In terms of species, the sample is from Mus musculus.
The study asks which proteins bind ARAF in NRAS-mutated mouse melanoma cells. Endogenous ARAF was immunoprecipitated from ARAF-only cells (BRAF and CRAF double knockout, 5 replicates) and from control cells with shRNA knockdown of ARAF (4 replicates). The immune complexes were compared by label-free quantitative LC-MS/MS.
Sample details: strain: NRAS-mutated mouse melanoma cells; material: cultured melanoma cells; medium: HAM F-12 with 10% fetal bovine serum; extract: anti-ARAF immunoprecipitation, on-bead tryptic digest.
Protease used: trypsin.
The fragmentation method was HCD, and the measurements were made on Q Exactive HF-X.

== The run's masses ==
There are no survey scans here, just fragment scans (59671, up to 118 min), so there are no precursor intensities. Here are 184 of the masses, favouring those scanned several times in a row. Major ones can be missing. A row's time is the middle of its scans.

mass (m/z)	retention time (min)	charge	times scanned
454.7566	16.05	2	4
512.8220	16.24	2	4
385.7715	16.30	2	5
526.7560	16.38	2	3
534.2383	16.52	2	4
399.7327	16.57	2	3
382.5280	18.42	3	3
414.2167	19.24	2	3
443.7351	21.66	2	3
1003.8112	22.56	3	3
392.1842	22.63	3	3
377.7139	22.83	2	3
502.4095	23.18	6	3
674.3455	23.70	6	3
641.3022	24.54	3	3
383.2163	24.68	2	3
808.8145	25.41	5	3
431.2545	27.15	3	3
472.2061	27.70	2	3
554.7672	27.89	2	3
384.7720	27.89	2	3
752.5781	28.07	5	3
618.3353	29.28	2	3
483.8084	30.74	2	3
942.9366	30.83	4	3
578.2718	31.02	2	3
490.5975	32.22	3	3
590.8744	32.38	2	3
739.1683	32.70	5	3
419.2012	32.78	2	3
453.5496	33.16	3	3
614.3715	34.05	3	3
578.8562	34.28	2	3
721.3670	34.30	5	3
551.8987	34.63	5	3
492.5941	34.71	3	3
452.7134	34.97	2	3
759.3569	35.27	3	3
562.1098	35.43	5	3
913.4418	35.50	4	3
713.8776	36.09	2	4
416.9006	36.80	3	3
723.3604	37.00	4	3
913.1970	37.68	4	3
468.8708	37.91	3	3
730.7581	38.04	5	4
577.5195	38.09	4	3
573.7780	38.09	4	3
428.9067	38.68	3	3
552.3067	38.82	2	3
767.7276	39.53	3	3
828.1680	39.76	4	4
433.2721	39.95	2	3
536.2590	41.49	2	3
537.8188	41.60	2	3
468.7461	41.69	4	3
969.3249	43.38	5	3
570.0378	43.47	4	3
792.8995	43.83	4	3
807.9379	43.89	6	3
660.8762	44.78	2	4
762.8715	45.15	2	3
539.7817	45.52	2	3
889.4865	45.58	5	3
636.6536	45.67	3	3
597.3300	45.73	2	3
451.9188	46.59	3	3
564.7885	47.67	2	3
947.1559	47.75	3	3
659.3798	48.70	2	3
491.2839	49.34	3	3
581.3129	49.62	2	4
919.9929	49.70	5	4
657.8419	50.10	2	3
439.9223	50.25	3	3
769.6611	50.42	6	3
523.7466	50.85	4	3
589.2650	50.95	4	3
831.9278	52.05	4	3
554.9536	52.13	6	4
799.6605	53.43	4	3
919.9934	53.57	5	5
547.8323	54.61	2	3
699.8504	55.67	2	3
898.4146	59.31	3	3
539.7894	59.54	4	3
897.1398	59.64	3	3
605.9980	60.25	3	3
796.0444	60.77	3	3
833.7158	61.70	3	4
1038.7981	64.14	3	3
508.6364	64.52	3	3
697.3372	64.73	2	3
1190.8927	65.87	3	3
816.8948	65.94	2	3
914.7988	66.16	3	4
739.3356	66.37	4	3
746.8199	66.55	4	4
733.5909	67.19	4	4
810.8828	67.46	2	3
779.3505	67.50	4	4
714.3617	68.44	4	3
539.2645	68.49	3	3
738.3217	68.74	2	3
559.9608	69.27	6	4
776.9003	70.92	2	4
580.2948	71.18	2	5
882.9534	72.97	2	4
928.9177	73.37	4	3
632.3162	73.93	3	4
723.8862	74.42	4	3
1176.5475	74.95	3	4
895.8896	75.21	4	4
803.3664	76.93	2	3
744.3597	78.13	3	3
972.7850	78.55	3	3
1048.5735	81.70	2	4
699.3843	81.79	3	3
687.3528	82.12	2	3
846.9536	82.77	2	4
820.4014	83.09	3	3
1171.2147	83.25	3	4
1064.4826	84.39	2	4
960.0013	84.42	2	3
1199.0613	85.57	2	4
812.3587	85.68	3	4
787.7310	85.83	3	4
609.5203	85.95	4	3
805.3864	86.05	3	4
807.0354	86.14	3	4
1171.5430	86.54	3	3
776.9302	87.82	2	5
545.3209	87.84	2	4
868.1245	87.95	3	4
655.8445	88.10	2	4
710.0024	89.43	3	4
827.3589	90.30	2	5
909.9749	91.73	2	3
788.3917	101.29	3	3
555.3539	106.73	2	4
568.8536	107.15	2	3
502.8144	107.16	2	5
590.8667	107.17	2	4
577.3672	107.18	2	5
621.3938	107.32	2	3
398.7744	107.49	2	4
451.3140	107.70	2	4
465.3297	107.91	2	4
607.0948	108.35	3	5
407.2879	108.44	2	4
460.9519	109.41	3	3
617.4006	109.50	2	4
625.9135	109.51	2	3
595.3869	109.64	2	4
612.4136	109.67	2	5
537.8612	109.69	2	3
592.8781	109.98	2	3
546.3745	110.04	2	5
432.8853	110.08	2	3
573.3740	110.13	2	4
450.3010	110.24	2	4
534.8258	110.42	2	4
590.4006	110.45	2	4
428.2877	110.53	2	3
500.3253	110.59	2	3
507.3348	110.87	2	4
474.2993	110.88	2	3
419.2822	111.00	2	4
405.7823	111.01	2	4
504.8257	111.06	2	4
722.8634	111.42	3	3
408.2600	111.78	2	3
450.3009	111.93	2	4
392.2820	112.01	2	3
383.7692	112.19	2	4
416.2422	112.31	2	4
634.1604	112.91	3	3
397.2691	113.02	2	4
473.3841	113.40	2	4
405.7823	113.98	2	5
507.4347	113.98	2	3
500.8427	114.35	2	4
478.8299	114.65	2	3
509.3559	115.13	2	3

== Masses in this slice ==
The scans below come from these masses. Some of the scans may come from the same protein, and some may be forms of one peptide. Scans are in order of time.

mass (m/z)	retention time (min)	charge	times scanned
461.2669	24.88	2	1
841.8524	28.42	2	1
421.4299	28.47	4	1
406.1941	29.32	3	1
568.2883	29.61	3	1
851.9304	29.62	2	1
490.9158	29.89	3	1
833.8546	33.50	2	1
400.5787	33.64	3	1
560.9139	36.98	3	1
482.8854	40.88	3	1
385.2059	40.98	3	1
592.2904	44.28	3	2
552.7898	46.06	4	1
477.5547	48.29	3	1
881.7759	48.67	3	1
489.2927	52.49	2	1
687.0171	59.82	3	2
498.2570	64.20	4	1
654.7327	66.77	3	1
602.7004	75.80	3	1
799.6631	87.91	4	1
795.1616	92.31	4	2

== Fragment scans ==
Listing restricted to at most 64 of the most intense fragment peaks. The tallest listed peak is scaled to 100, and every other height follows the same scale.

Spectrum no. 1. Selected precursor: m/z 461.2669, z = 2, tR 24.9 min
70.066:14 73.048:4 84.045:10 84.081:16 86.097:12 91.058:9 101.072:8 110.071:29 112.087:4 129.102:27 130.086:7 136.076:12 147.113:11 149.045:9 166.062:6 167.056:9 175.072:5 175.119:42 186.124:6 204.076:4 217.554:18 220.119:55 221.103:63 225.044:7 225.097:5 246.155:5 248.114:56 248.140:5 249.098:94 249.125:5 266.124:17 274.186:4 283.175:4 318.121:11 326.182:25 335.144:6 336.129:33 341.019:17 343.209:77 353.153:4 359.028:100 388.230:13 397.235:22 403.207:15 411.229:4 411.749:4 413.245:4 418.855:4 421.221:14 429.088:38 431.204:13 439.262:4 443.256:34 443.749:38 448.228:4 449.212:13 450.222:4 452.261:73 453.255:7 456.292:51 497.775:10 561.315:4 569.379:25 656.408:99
Assignments: 70.07: P immonium; 84.05: Q-NH3 immonium; 86.10: L/I immonium; 101.07: a1; 110.07: H immonium; 112.09: R-NH3 immonium; 175.12: y1; 225.10: internal HS; 246.16: y2; 248.11: b2-H2O; 249.10: b2-NH3; 266.12: b2; 326.18: y3-NH3; 335.14: b3-H2O; 336.13: b3-NH3; 343.21: y3; 353.15: b3; 388.23: y7-H2O^2; 397.24: y7^2; 439.26: y4-NH3; 448.23: b4-H2O; 449.21: b4-NH3; 452.26: parent-H2O^2; 456.29: y4; 561.32: b5-H2O; 569.38: y5; 656.41: y6
Call: QHSILPAR, high, 99%

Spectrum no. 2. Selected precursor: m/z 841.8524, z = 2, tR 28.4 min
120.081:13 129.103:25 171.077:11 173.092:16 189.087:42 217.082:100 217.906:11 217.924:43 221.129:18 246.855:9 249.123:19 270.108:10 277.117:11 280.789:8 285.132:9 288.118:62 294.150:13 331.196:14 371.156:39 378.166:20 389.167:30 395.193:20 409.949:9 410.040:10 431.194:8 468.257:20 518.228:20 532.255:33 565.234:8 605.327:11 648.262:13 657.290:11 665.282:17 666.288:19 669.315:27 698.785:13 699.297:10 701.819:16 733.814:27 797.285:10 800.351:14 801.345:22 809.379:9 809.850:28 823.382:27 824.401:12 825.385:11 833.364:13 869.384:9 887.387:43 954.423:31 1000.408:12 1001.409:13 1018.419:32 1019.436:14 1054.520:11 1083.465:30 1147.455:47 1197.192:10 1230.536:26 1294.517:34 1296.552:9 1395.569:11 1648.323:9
Assignments: 120.08: F immonium; 129.10: y1-H2O; 173.09: internal AT; 189.09: a2; 217.08: b2; 221.13: internal TF-CO; 249.12: internal TF; 270.11: b3-H2O; 277.12: y2-NH3; 288.12: b3; 294.15: y2; 331.20: y3-CH4SO; 371.16: b4-H2O; 378.17: y3-NH3; 389.17: b4; 395.19: y3; 468.26: y4-CH4SO; 518.23: b5-H2O; 532.26: y4; 565.23: y9-H2O^2; 665.28: b6; 669.32: y5; 701.82: y12-CH4SO^2; 733.81: y12^2; 800.35: y6; 809.85: parent-CH4SO^2; 823.38: y7-CH4SO; 869.38: y7-H2O; 887.39: y7; 954.42: y8-CH4SO; 1000.41: y8-H2O; 1001.41: y8-NH3; 1018.42: y8; 1083.47: y9-CH4SO; 1147.46: y9; 1230.54: y10-CH4SO; 1294.52: y10; 1395.57: y11
Call: SEATFEMSMHHTM[Oxidation]K, high, 99%

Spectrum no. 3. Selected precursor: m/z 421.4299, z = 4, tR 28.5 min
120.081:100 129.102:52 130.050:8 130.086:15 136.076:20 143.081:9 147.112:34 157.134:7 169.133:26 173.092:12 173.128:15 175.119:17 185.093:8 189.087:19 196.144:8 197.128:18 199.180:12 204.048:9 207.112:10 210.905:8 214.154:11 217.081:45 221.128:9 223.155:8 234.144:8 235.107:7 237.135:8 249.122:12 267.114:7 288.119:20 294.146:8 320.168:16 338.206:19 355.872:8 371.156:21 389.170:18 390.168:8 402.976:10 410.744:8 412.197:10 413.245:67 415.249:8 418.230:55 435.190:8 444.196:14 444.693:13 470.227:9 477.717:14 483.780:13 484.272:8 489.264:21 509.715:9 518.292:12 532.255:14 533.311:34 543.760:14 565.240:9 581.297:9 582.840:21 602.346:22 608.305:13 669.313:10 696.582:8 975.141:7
Same neutral mass as scan 2, at another charge and at about the same time. Recurring here: that scan's b2, b3, b4, y2, y4 and y5.
Assignments: 120.08: F immonium; 129.10: y1-H2O; 130.09: y1-NH3; 147.11: y1; 189.09: a2; 217.08: b2; 288.12: b3; 294.15: y2; 371.16: b4-H2O; 389.17: b4; 412.20: y7-CH4SO^2; 435.19: y7-H2O^2; 444.20: y7^2; 477.72: y8-CH4SO^2; 509.72: y8^2; 532.26: y4; 669.31: y5
Call: SEATFEMSMHHTM[Oxidation]K, high, 99%

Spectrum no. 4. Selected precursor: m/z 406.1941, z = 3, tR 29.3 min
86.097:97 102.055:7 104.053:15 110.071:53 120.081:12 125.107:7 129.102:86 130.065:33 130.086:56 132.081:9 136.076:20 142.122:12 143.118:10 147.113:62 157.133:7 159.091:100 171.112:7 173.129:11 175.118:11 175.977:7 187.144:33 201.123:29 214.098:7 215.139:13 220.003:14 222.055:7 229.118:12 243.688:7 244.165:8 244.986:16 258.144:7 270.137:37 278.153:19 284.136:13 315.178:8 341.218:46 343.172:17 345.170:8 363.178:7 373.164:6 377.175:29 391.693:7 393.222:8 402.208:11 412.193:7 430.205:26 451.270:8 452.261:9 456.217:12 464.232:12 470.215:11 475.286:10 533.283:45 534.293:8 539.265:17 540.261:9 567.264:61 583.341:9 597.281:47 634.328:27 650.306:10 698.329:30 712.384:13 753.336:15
Assignments: 102.06: E immonium; 104.05: M immonium; 110.07: H immonium; 129.10: y1-H2O; 130.09: y1-NH3; 147.11: y1; 159.09: W immonium; 278.15: y2; 284.14: b5^2; 315.18: a3; 343.17: b3; 377.18: b6^2; 402.21: a4; 412.19: b4-H2O; 430.21: b4; 464.23: y3; 470.22: b7^2; 539.27: a5; 567.26: b5; 650.31: y4; 753.34: b6
Call: RGESHWWMK, high, 99%

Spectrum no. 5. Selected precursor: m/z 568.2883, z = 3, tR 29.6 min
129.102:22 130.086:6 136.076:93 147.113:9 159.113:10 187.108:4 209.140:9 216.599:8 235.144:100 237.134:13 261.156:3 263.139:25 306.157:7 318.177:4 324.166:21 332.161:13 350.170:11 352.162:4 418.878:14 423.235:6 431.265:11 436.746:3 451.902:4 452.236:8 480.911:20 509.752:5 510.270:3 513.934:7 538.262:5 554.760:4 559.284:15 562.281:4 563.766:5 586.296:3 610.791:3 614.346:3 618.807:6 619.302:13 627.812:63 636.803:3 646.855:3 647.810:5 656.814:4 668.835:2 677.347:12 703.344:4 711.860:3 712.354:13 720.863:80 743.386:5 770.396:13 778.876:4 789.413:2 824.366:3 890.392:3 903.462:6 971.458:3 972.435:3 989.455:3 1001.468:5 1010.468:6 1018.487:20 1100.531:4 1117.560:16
Assignments: 129.10: y1-H2O; 130.09: y1-NH3; 136.08: Y immonium; 147.11: y1; 159.11: internal VS-CO; 187.11: internal VS; 209.14: internal VH-CO; 235.14: a2; 237.13: internal VH; 261.16: y2; 263.14: b2; 306.16: internal SVH-H2O; 318.18: y3; 324.17: internal SVH; 332.16: b3-H2O; 350.17: b3; 352.16: internal HVD; 423.24: internal VSVH; 431.27: y4; 451.90: y12^3; 452.24: y8^2; 480.91: y13^3; 509.75: y9^2; 513.93: y14^3; 559.28: y10^2; 562.28: parent-H2O^3; 586.30: b5; 618.81: y11-H2O^2; 619.30: y11-NH3^2; 627.81: y11^2; 636.80: b11^2; 668.84: y12-NH3^2; 677.35: y12^2; 711.86: y13-H2O^2; 712.35: y13-NH3^2; 720.86: y13^2; 770.40: y14^2; 778.88: b14^2; 789.41: y7; 903.46: y8; 1001.47: b9; 1018.49: y9; 1100.53: y10-NH3; 1117.56: y10
Call: YVSVHVDNSRDLGNK, high, 99%

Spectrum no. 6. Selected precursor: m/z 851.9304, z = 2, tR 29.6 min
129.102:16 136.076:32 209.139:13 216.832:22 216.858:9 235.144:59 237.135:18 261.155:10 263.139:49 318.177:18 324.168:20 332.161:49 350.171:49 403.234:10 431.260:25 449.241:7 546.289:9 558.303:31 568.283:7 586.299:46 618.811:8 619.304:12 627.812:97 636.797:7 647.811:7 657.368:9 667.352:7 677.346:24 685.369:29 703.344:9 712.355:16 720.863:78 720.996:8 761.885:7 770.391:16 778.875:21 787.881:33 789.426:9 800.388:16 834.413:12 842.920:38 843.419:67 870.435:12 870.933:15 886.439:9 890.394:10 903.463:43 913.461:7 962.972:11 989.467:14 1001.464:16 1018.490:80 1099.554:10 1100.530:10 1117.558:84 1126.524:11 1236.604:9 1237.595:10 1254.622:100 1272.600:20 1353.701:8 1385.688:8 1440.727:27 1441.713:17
The same neutral mass as scan 5, at another charge and at about the same time. Recurring here: scan 5's y7, y8, y9, y10, y11^2, y12^2, y13^2 and y14^2.
Assignments: 129.10: y1-H2O; 136.08: Y immonium; 209.14: internal VH-CO; 235.14: a2; 237.14: internal VH; 261.16: y2; 263.14: b2; 318.18: y3; 324.17: internal SVH; 332.16: b3-H2O; 350.17: b3; 431.26: y4; 449.24: b4; 546.29: y5; 558.30: a5; 568.28: b5-H2O; 586.30: b5; 618.81: y11-H2O^2; 619.30: y11-NH3^2; 627.81: y11^2; 636.80: b11^2; 657.37: a6; 667.35: b6-H2O; 677.35: y12^2; 685.37: b6; 712.36: y13-NH3^2; 720.86: y13^2; 761.89: y14-NH3^2; 770.39: y14^2; 778.88: b14^2; 789.43: y7; 800.39: b7; 842.92: parent-H2O^2; 843.42: parent-NH3^2; 886.44: y8-NH3; 903.46: y8; 1001.46: b9; 1018.49: y9; 1099.55: y10-H2O; 1100.53: y10-NH3; 1117.56: y10; 1236.60: y11-H2O; 1237.60: y11-NH3; 1254.62: y11; 1272.60: b11; 1353.70: y12; 1385.69: b12; 1440.73: y13
Call: YVSVHVDNSRDLGNK, high, 99%

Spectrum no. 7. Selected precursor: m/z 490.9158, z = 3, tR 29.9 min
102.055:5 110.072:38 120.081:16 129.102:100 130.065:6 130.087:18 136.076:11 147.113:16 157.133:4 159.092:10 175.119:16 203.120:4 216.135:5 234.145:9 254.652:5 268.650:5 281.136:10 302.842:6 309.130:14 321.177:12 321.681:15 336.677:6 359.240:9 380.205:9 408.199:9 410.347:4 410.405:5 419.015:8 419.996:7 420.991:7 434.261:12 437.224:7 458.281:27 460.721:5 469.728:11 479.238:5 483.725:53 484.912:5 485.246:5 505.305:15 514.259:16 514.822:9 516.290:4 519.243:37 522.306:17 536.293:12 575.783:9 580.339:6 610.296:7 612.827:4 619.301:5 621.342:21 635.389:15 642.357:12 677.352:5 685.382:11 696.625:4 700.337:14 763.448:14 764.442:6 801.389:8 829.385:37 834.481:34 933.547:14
Assignments: 102.06: E immonium; 110.07: H immonium; 120.08: b2-NH3^2; 129.10: y1-H2O; 130.09: y1-NH3; 147.11: y1; 159.09: W immonium; 216.14: y2-H2O; 234.15: y2; 321.18: y3; 321.68: y6^2; 434.26: y4; 479.24: y8^2; 483.73: b7^2; 484.91: parent-H2O^3; 485.25: parent-NH3^3; 514.26: b4; 519.24: b8^2; 575.78: b9^2; 610.30: b10-H2O^2; 619.30: b10^2; 642.36: y6; 700.34: b5; 801.39: a6; 829.39: b6
Call: VREEWEHAISSK, high, 99%

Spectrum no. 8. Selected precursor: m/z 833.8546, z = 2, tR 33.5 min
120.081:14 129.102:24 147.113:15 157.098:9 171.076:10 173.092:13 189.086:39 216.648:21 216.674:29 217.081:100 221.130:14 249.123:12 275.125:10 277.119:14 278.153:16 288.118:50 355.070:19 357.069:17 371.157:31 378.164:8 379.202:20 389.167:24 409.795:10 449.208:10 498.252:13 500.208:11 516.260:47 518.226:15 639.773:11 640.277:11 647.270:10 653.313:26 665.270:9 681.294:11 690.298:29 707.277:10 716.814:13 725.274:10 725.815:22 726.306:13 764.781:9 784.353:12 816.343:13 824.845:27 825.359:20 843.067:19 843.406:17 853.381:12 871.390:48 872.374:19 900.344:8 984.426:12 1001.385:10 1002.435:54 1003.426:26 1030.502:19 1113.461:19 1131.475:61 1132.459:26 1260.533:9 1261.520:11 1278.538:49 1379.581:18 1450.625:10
Compared with scan 2, the neutral mass is about 16.00 Da lighter. Recurring here: scan 2's b2, b3, b4 and b6. Moved by the same mass: scan 2's y2 to 278.15, y3 to 379.20, y4 to 516.26, y5 to 653.31, y6 to 784.35.
Assignments: 120.08: F immonium; 129.10: y1-H2O; 147.11: y1; 173.09: internal AT; 189.09: a2; 217.08: b2; 221.13: internal TF-CO; 249.12: internal TF; 275.13: internal HH; 277.12: internal FE; 278.15: y2; 288.12: b3; 371.16: b4-H2O; 378.16: internal TFE; 379.20: y3; 389.17: b4; 498.25: y4-H2O; 516.26: y4; 518.23: b5-H2O; 639.77: y10^2; 640.28: y10^2 M+1; 647.27: b6-H2O; 653.31: y5; 665.27: b6; 681.29: y11-H2O^2; 690.30: y11^2; 716.81: y12-H2O^2; 725.82: y12^2; 784.35: y6; 824.85: parent-H2O^2; 853.38: y7-H2O; 871.39: y7; 984.43: y8-H2O; 1002.44: y8; 1113.46: y9-H2O; 1131.48: y9; 1260.53: y10-H2O; 1261.52: y10-NH3; 1278.54: y10; 1379.58: y11; 1450.63: y12
Call: SEATFEMSMHHTMK, high, 99%

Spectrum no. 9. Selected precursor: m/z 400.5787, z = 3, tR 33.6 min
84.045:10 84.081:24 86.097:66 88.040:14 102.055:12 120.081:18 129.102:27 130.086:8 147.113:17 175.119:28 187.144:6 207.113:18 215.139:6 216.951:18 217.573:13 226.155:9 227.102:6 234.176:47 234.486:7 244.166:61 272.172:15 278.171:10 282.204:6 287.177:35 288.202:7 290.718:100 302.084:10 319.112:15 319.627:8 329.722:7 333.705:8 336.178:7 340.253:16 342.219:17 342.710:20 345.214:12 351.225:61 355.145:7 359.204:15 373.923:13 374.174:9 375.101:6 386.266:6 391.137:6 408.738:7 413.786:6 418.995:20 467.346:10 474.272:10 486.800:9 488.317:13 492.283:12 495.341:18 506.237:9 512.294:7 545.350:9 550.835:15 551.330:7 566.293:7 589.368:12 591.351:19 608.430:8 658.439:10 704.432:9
Assignments: 84.05: Q-NH3 immonium; 86.10: L/I immonium; 175.12: y1; 288.20: y2; 486.80: y8^2; 488.32: y4; 512.29: b4; 550.84: y9^2; 589.37: y5
Call: VQRQVTSLLR, high, 99%

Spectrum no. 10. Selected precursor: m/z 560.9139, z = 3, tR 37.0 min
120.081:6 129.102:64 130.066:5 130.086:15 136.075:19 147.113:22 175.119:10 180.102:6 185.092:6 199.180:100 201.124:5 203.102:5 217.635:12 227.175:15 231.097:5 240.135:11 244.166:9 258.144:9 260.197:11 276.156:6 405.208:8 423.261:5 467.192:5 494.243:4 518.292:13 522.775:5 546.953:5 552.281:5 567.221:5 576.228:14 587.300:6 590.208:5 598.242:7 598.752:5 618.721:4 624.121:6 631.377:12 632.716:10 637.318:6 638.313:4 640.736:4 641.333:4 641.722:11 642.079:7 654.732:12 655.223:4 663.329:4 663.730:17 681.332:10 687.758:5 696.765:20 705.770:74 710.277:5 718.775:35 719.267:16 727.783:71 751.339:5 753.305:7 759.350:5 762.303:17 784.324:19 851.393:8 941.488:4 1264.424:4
Assignments: 129.10: y1-H2O; 130.07: y2-NH3^2; 130.09: y1-NH3; 147.11: y1; 199.18: a2; 203.10: y3^2; 227.18: b2; 258.14: y2-H2O; 276.16: y2; 598.24: y10^2; 718.78: y13-H2O^2; 719.27: y13-NH3^2; 727.78: y13^2; 759.35: y6; 784.32: y14^2
Call: LISGDAEPTPEQEEK with a calcium ion in place of two protons (+37.947 Da); the site is not settled, fairly high, 90%

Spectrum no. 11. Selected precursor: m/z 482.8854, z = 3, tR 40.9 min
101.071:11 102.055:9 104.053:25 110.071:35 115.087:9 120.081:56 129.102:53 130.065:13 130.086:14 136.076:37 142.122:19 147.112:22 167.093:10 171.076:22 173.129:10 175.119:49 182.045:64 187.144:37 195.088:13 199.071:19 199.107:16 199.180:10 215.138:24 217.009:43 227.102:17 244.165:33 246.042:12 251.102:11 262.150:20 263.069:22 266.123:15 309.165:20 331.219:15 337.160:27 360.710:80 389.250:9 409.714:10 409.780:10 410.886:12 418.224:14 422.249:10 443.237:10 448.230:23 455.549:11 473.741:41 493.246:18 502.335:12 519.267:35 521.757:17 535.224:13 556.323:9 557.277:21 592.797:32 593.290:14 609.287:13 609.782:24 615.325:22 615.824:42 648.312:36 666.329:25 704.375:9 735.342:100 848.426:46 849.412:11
Assignments: 102.06: E immonium; 104.05: M immonium; 110.07: H immonium; 175.12: y1; 199.07: b2-CH4SO; 262.15: y2; 263.07: b2; 266.12: internal AGH; 337.16: internal AAGH; 448.23: y3; 493.25: y8^2; 519.27: y4; 521.76: y9^2; 535.22: b6-CH4SO; 557.28: y10^2; 592.80: y11^2; 648.31: y5; 735.34: y6; 848.43: y7
Call: DM[Oxidation]AAGHLSEAWSR, high, 99%

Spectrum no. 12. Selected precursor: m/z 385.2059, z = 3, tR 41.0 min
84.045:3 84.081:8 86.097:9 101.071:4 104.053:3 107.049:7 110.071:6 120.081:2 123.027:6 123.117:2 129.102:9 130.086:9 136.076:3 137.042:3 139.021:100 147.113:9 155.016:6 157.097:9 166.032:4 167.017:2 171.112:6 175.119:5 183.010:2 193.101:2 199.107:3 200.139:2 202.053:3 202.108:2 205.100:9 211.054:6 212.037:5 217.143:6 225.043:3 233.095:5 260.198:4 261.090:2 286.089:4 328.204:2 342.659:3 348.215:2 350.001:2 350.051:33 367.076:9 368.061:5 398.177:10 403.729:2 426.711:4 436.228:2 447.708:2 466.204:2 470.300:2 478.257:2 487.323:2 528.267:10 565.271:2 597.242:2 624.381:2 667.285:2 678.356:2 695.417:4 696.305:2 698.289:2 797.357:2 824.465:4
Assignments: 84.05: E-H2O immonium; 84.08: K-NH3 immonium; 86.10: L/I immonium; 101.07: Q immonium; 104.05: M immonium; 110.07: H immonium; 129.10: y1-H2O; 130.09: y1-NH3; 147.11: y1; 171.11: a2; 199.11: b2; 260.20: y2; 348.22: y6^2; 398.18: b7^2; 403.73: y7-H2O^2; 436.23: internal AHQV; 447.71: b8^2; 466.20: internal EAHQ; 470.30: y4-NH3; 478.26: y8^2; 487.32: y4; 624.38: y5; 667.29: b6; 695.42: y6; 824.47: y7
Call: PTMEAHQVIK, high, 99%

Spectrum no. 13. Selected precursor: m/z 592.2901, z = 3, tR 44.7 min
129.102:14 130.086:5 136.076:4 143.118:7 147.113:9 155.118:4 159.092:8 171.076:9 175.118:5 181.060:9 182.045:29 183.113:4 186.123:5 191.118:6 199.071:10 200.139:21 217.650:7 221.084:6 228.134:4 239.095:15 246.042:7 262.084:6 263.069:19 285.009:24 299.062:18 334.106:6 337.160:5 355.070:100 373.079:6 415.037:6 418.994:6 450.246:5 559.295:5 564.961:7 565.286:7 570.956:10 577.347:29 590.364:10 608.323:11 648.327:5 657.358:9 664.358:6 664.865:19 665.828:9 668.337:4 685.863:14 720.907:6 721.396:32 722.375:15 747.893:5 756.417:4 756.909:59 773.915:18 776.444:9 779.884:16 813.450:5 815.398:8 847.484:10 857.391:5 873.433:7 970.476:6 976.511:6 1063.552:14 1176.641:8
Relative to scan 11, the neutral mass is about 328.21 Da heavier. The peaks in common include scan 11's b2. Moved by the same mass: scan 11's y2 to 590.36 (y5 here), y3 to 776.44 (y6 here), y4 to 847.48 (y7 here), y5 to 976.51 (y8 here), y6 to 1063.55 (y9 here).
Assignments: 129.10: y1-H2O; 130.09: y1-NH3; 147.11: y1; 159.09: W immonium; 199.07: b2-CH4SO; 263.07: b2; 334.11: b3; 337.16: internal AAGH; 570.96: parent-CH4SO^3; 590.36: y5; 657.36: y11^2; 685.86: y12^2; 747.89: y14-H2O^2; 756.91: y14^2; 776.44: y6; 847.48: y7; 976.51: y8; 1063.55: y9; 1176.64: y10
Call: DM[Oxidation]AAGHLSEAWSRVTK, high, 99%

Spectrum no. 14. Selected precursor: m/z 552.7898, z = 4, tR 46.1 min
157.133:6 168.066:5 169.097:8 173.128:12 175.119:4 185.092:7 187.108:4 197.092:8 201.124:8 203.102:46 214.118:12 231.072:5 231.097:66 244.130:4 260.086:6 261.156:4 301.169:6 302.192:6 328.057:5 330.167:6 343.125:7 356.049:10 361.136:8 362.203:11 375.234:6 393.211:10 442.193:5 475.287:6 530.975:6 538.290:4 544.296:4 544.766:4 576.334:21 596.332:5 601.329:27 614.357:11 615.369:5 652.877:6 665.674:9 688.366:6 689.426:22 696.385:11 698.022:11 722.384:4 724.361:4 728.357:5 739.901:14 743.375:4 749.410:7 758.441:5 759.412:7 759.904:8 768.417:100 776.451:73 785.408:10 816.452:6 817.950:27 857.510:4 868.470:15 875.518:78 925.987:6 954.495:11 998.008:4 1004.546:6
Assignments: 175.12: y1; 197.09: b2-NH3; 214.12: b2; 244.13: y4-NH3^2; 260.09: internal SGD; 301.17: y5^2; 361.14: internal SGDT; 375.23: y3; 393.21: y7^2; 596.33: y10^2; 601.33: y5; 652.88: y11^2; 665.67: y19^3; 688.37: y6; 696.39: y12^2; 739.90: y13^2; 759.41: y14-H2O^2; 759.90: y14-NH3^2; 768.42: y14^2; 785.41: y7; 817.95: y15^2; 868.47: y16^2; 925.99: y17^2; 954.50: y18^2; 998.01: y19^2
Call: VNSGDTVGSSLLRHPSPELSR, high, 99%
Probable second peptide in the scan: TEVSLTLTNK (2+, m/z 553.31): 231.10: b2; 261.16: y2; 330.17: b3; 362.20: y3; 475.29: y4; 576.33: y5; 776.45: y7; 875.52: y8

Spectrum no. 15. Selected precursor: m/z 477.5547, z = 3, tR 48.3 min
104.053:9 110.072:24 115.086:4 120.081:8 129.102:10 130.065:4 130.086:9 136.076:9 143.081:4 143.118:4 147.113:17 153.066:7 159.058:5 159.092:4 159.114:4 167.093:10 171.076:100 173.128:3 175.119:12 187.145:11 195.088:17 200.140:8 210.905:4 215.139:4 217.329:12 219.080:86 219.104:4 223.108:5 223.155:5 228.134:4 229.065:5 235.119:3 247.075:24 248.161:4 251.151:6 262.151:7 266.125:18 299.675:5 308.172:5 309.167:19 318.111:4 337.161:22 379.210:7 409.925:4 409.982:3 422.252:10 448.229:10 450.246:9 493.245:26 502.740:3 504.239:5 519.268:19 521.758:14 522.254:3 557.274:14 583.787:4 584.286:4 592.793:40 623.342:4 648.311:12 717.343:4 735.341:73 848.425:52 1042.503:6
Against scan 11, this peptide measures about 15.99 Da lighter. The peaks in common include that scan's y4, y5, y6, y7, y8^2, y9^2, y10^2 and y11^2. Shifted by that mass: that scan's b2 to 247.08.
Assignments: 104.05: M immonium; 110.07: H immonium; 115.09: internal AA-CO; 143.08: internal AA; 159.09: W immonium; 167.09: internal GH-CO; 175.12: y1; 195.09: internal GH; 219.08: a2; 223.16: internal HL-CO; 229.07: b2-H2O; 247.08: b2; 251.15: internal HL; 262.15: y2; 266.13: internal AGH; 308.17: internal GHL; 318.11: b3; 337.16: internal AAGH; 379.21: internal AGHL; 448.23: y3; 493.25: y8^2; 519.27: y4; 521.76: y9^2; 557.27: y10^2; 583.79: y11-H2O^2; 584.29: y11-NH3^2; 592.79: y11^2; 648.31: y5; 735.34: y6; 848.43: y7; 1042.50: y9
Call: DMAAGHLSEAWSR, high, 99%

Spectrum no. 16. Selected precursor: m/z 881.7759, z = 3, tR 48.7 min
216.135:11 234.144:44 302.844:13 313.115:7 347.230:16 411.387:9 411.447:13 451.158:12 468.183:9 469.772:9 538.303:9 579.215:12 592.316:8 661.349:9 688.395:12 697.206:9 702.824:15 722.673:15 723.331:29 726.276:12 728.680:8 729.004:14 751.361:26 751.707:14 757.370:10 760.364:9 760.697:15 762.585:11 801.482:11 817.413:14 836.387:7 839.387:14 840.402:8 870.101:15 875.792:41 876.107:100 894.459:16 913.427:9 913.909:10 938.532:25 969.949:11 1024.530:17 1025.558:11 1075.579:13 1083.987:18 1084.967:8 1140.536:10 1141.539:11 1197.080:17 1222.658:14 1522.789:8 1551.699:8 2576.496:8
Assignments: 216.14: y2-H2O; 234.14: y2; 313.12: b3-H2O; 347.23: y3; 451.16: b4-NH3; 468.18: b4; 469.77: y8^2; 538.30: y9^2; 579.22: b5-NH3; 688.40: y6; 702.82: b12-NH3^2; 726.28: b6-NH3; 801.48: y7; 817.41: y14-NH3^2; 876.11: parent-NH3^3; 894.46: y15^2; 913.43: b15-NH3^2; 938.53: y8; 969.95: b16-NH3^2; 1024.53: y17^2; 1075.58: y9; 1083.99: b18-NH3^2; 1140.54: b19-NH3^2; 1197.08: b20-NH3^2; 1222.66: y10; 1522.79: y13; 1551.70: b13-NH3
Call: QSDHQFLHQSNVFHHINNILSK, high, 99%

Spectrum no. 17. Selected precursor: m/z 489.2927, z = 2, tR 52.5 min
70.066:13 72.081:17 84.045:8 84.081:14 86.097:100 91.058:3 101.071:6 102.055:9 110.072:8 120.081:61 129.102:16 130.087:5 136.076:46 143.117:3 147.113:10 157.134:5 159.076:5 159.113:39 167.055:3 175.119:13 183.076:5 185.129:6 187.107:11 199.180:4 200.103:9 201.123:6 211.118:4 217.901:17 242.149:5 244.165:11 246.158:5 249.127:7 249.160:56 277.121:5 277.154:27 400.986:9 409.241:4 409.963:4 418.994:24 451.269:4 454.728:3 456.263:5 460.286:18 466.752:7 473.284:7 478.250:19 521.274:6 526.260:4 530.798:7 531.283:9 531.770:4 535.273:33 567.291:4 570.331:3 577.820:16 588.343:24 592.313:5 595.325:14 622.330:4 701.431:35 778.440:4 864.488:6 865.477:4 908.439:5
Assignments: 84.05: Q-NH3 immonium; 86.10: L/I immonium; 101.07: Q immonium; 136.08: Y immonium; 175.12: y1; 246.16: y2; 249.16: a2; 277.15: b2; 460.29: y4; 570.33: y5-H2O; 588.34: y5; 701.43: y6; 864.49: y7
Call: LYLQTLAR, high, 99%

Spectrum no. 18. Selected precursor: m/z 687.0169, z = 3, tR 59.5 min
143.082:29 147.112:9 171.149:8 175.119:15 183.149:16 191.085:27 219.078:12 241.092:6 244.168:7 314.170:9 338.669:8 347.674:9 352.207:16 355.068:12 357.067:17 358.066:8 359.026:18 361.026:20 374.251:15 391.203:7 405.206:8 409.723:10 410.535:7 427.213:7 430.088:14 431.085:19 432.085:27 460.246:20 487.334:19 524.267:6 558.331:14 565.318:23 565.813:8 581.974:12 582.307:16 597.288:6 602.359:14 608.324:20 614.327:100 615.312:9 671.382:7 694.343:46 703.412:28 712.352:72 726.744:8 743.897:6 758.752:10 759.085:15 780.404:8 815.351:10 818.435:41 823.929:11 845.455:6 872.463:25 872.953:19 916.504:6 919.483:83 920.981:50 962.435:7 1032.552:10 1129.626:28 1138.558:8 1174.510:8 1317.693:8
Assignments: 175.12: y1; 191.09: a2; 219.08: b2; 244.17: y4^2; 352.21: y6^2; 374.25: y3; 409.72: y7^2; 460.25: y8^2; 487.33: y4; 524.27: internal PPSLE; 565.32: y10^2; 581.97: y16^3; 582.31: y16^3 M+1; 602.36: y5; 614.33: y17^3; 703.41: y6; 780.40: y14^2; 818.44: y7; 823.93: y15^2; 872.46: y16^2; 919.48: y8; 920.98: y17^2; 1032.55: y9; 1129.63: y10; 1317.69: y12
Call: SMPPSLETSPITDTDLAKR, high, 99%

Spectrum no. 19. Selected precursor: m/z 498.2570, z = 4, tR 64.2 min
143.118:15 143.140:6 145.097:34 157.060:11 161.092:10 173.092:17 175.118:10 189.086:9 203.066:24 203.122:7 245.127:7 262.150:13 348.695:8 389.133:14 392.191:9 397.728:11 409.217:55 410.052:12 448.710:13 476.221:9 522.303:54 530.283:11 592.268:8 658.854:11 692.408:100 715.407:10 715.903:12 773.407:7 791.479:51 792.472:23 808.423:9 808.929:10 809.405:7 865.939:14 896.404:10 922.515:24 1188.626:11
Assignments: 145.10: a2; 161.09: internal TS-CO; 173.09: b2; 175.12: y1; 189.09: internal TS; 203.07: internal SD; 245.13: y2-NH3; 262.15: y2; 392.19: y3-NH3; 409.22: y3; 522.30: y4; 530.28: y9^2; 658.85: y11^2; 692.41: y6; 715.41: y12^2; 715.90: y12^2 M+1; 791.48: y7; 808.42: y14^2; 808.93: y14^2 M+1; 865.94: y15^2; 922.52: y8; 1188.63: y10
Call: ATSDADLKEHMVGIIFSR, high, 99%

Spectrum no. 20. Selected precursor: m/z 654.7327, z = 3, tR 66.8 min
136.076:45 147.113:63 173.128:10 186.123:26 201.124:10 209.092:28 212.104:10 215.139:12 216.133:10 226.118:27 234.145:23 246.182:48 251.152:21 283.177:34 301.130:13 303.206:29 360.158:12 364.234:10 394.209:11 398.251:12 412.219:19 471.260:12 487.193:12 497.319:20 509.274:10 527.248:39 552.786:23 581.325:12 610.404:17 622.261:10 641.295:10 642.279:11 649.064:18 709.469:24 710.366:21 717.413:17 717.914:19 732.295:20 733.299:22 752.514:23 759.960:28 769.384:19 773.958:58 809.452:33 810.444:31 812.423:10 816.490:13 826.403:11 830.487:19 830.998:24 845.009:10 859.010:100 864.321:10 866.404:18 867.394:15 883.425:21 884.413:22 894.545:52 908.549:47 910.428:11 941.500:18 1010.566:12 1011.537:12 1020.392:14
Assignments: 147.11: y1; 246.18: y2; 303.21: y3; 412.22: internal VTPN; 649.06: parent-NH3^3; 717.41: b13^2; 717.91: b13^2 M+1; 773.96: b14^2; 830.49: b15^2; 845.01: y16-H2O^2; 859.01: b16^2; 894.55: y17-H2O^2; 908.55: b17^2
Call: RVLPEVTPNRLASIIGVK, fairly high, 90%

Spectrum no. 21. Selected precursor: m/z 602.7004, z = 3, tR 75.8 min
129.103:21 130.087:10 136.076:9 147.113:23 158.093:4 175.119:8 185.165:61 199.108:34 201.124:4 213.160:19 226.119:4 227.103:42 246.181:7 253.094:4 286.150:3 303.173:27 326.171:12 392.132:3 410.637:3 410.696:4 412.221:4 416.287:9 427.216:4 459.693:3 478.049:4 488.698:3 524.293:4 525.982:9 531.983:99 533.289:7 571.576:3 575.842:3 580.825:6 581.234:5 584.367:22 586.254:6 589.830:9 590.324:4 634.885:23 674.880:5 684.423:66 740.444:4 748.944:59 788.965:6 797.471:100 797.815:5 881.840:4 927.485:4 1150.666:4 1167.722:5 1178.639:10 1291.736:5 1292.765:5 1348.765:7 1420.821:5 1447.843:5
Assignments: 129.10: y1-H2O; 130.09: y1-NH3; 147.11: y1; 185.17: a2; 199.11: internal TP; 201.12: internal VT; 213.16: b2; 227.10: internal PE; 246.18: y2; 326.17: internal PEV; 412.22: internal VTPN; 416.29: y4; 427.22: internal PEVT; 531.98: y15^3; 584.37: y11^2; 634.89: y12^2; 684.42: y13^2; 748.94: y14^2; 797.47: y15^2; 1167.72: y11
Call: VLPEVTPNRLASIIGVK, high, 99%

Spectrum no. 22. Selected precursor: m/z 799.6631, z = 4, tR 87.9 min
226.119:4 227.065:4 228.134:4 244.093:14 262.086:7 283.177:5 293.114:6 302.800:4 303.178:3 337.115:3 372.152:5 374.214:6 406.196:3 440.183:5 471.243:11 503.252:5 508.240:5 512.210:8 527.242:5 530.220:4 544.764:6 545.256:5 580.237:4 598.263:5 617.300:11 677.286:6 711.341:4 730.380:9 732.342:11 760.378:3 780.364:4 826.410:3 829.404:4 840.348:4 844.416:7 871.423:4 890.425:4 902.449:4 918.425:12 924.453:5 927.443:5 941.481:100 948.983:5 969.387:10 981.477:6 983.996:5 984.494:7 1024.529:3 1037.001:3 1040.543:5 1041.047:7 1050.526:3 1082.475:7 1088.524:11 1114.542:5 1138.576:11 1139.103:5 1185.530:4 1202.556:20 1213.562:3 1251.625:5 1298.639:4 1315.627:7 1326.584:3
Assignments: 440.18: b4-NH3; 508.24: b8^2; 732.34: b6; 760.38: y7-NH3; 890.43: a7; 918.43: b7; 984.00: y17^2; 984.49: y17^2 M+1; 1040.54: y18^2; 1041.05: y18^2 M+1; 1114.54: b9; 1298.64: b11
Call: GERNFQWPVLAFVIQHHDLEGLEIAM[Oxidation]K with an M+2 precursor, low, 55%; else GERNFQWPVLAFVIQ[Deamidated]HHDLEGLEIAM[Oxidation]K with an M+1 precursor, very low, 5%
Deamidation and a 13C precursor both add about 1 Da.

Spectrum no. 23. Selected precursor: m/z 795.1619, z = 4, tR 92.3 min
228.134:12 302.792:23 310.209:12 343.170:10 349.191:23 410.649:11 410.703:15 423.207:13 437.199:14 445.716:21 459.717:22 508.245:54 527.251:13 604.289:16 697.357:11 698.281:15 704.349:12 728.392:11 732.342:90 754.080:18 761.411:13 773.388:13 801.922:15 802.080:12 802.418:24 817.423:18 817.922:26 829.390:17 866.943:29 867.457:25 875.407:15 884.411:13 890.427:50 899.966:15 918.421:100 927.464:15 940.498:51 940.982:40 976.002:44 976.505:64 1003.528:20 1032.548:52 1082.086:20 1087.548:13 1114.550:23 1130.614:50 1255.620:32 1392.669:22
Assignments: 343.17: b3; 349.19: y3; 459.72: b7^2; 508.25: b8^2; 604.29: b5; 704.35: a6; 732.34: b6; 754.08: y20^3; 761.41: y7; 817.42: y14^2; 817.92: y14^2 M+1; 866.94: y15^2; 890.43: a7; 918.42: b7; 940.50: y16^2; 976.00: y17^2; 976.51: y17^2 M+1; 1032.55: y18^2; 1082.09: y19^2; 1114.55: b9; 1130.61: y20^2; 1255.62: y11; 1392.67: y12
Call: GERNFQWPVLAFVIQHHDLEGLEIAMK, high, 99%

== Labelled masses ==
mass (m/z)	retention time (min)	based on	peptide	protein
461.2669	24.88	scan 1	QHSILPAR	Mycbp2
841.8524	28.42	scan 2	SEATFEMSMHHTM[Oxidation]K	Mycbp2
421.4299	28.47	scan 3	SEATFEMSMHHTM[Oxidation]K	Mycbp2
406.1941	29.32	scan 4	RGESHWWMK	Mycbp2
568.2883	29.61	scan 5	YVSVHVDNSRDLGNK	Mycbp2
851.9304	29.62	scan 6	YVSVHVDNSRDLGNK	Mycbp2
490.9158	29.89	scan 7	VREEWEHAISSK	Mycbp2
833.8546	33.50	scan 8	SEATFEMSMHHTMK	Mycbp2
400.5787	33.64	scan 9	VQRQVTSLLR	Mycbp2
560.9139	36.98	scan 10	LISGDAEPTPEQEEK, carrying a calcium ion in place of two protons (+37.947 Da) at an undetermined site	Mycbp2
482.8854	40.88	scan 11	DM[Oxidation]AAGHLSEAWSR	Mycbp2
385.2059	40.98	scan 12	PTMEAHQVIK	Mycbp2
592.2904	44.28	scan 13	DM[Oxidation]AAGHLSEAWSRVTK	Mycbp2
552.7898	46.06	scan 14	VNSGDTVGSSLLRHPSPELSR	Mycbp2
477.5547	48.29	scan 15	DMAAGHLSEAWSR	Mycbp2
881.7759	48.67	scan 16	QSDHQFLHQSNVFHHINNILSK	Mycbp2
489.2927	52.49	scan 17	LYLQTLAR	Mycbp2
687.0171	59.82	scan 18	SMPPSLETSPITDTDLAKR	Mycbp2
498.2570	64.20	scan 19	ATSDADLKEHMVGIIFSR	Mycbp2
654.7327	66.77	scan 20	RVLPEVTPNRLASIIGVK	Mycbp2
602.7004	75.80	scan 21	VLPEVTPNRLASIIGVK	Mycbp2
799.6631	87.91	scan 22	GERNFQWPVLAFVIQHHDLEGLEIAM[Oxidation]K with an M+2 precursor (uncertain)	Mycbp2, if the peptide is right
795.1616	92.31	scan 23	GERNFQWPVLAFVIQHHDLEGLEIAMK	Mycbp2

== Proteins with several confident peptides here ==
- Scans 1, 2, 3, 4, 5, 6, 7, 8, 9, 10, 11, 12, 13, 14, 15, 16, 17, 18, 19, 20, 21 and 23: 18 peptides of E3 ubiquitin-protein ligase MYCBP2 (Mycbp2, Q7TPH6). These scans cover residues 3210-3223, 3408-3417, 3465-3472, 3524-3542, 3559-3566, 3575-3595, 3606-3632, 3758-3779, 3865-3879, 3984-3998, 4013-4030, 4055-4066, 4125-4152, 4227-4235 and 4252-4267 of its 4749 residues. Scan 22 may belong here too.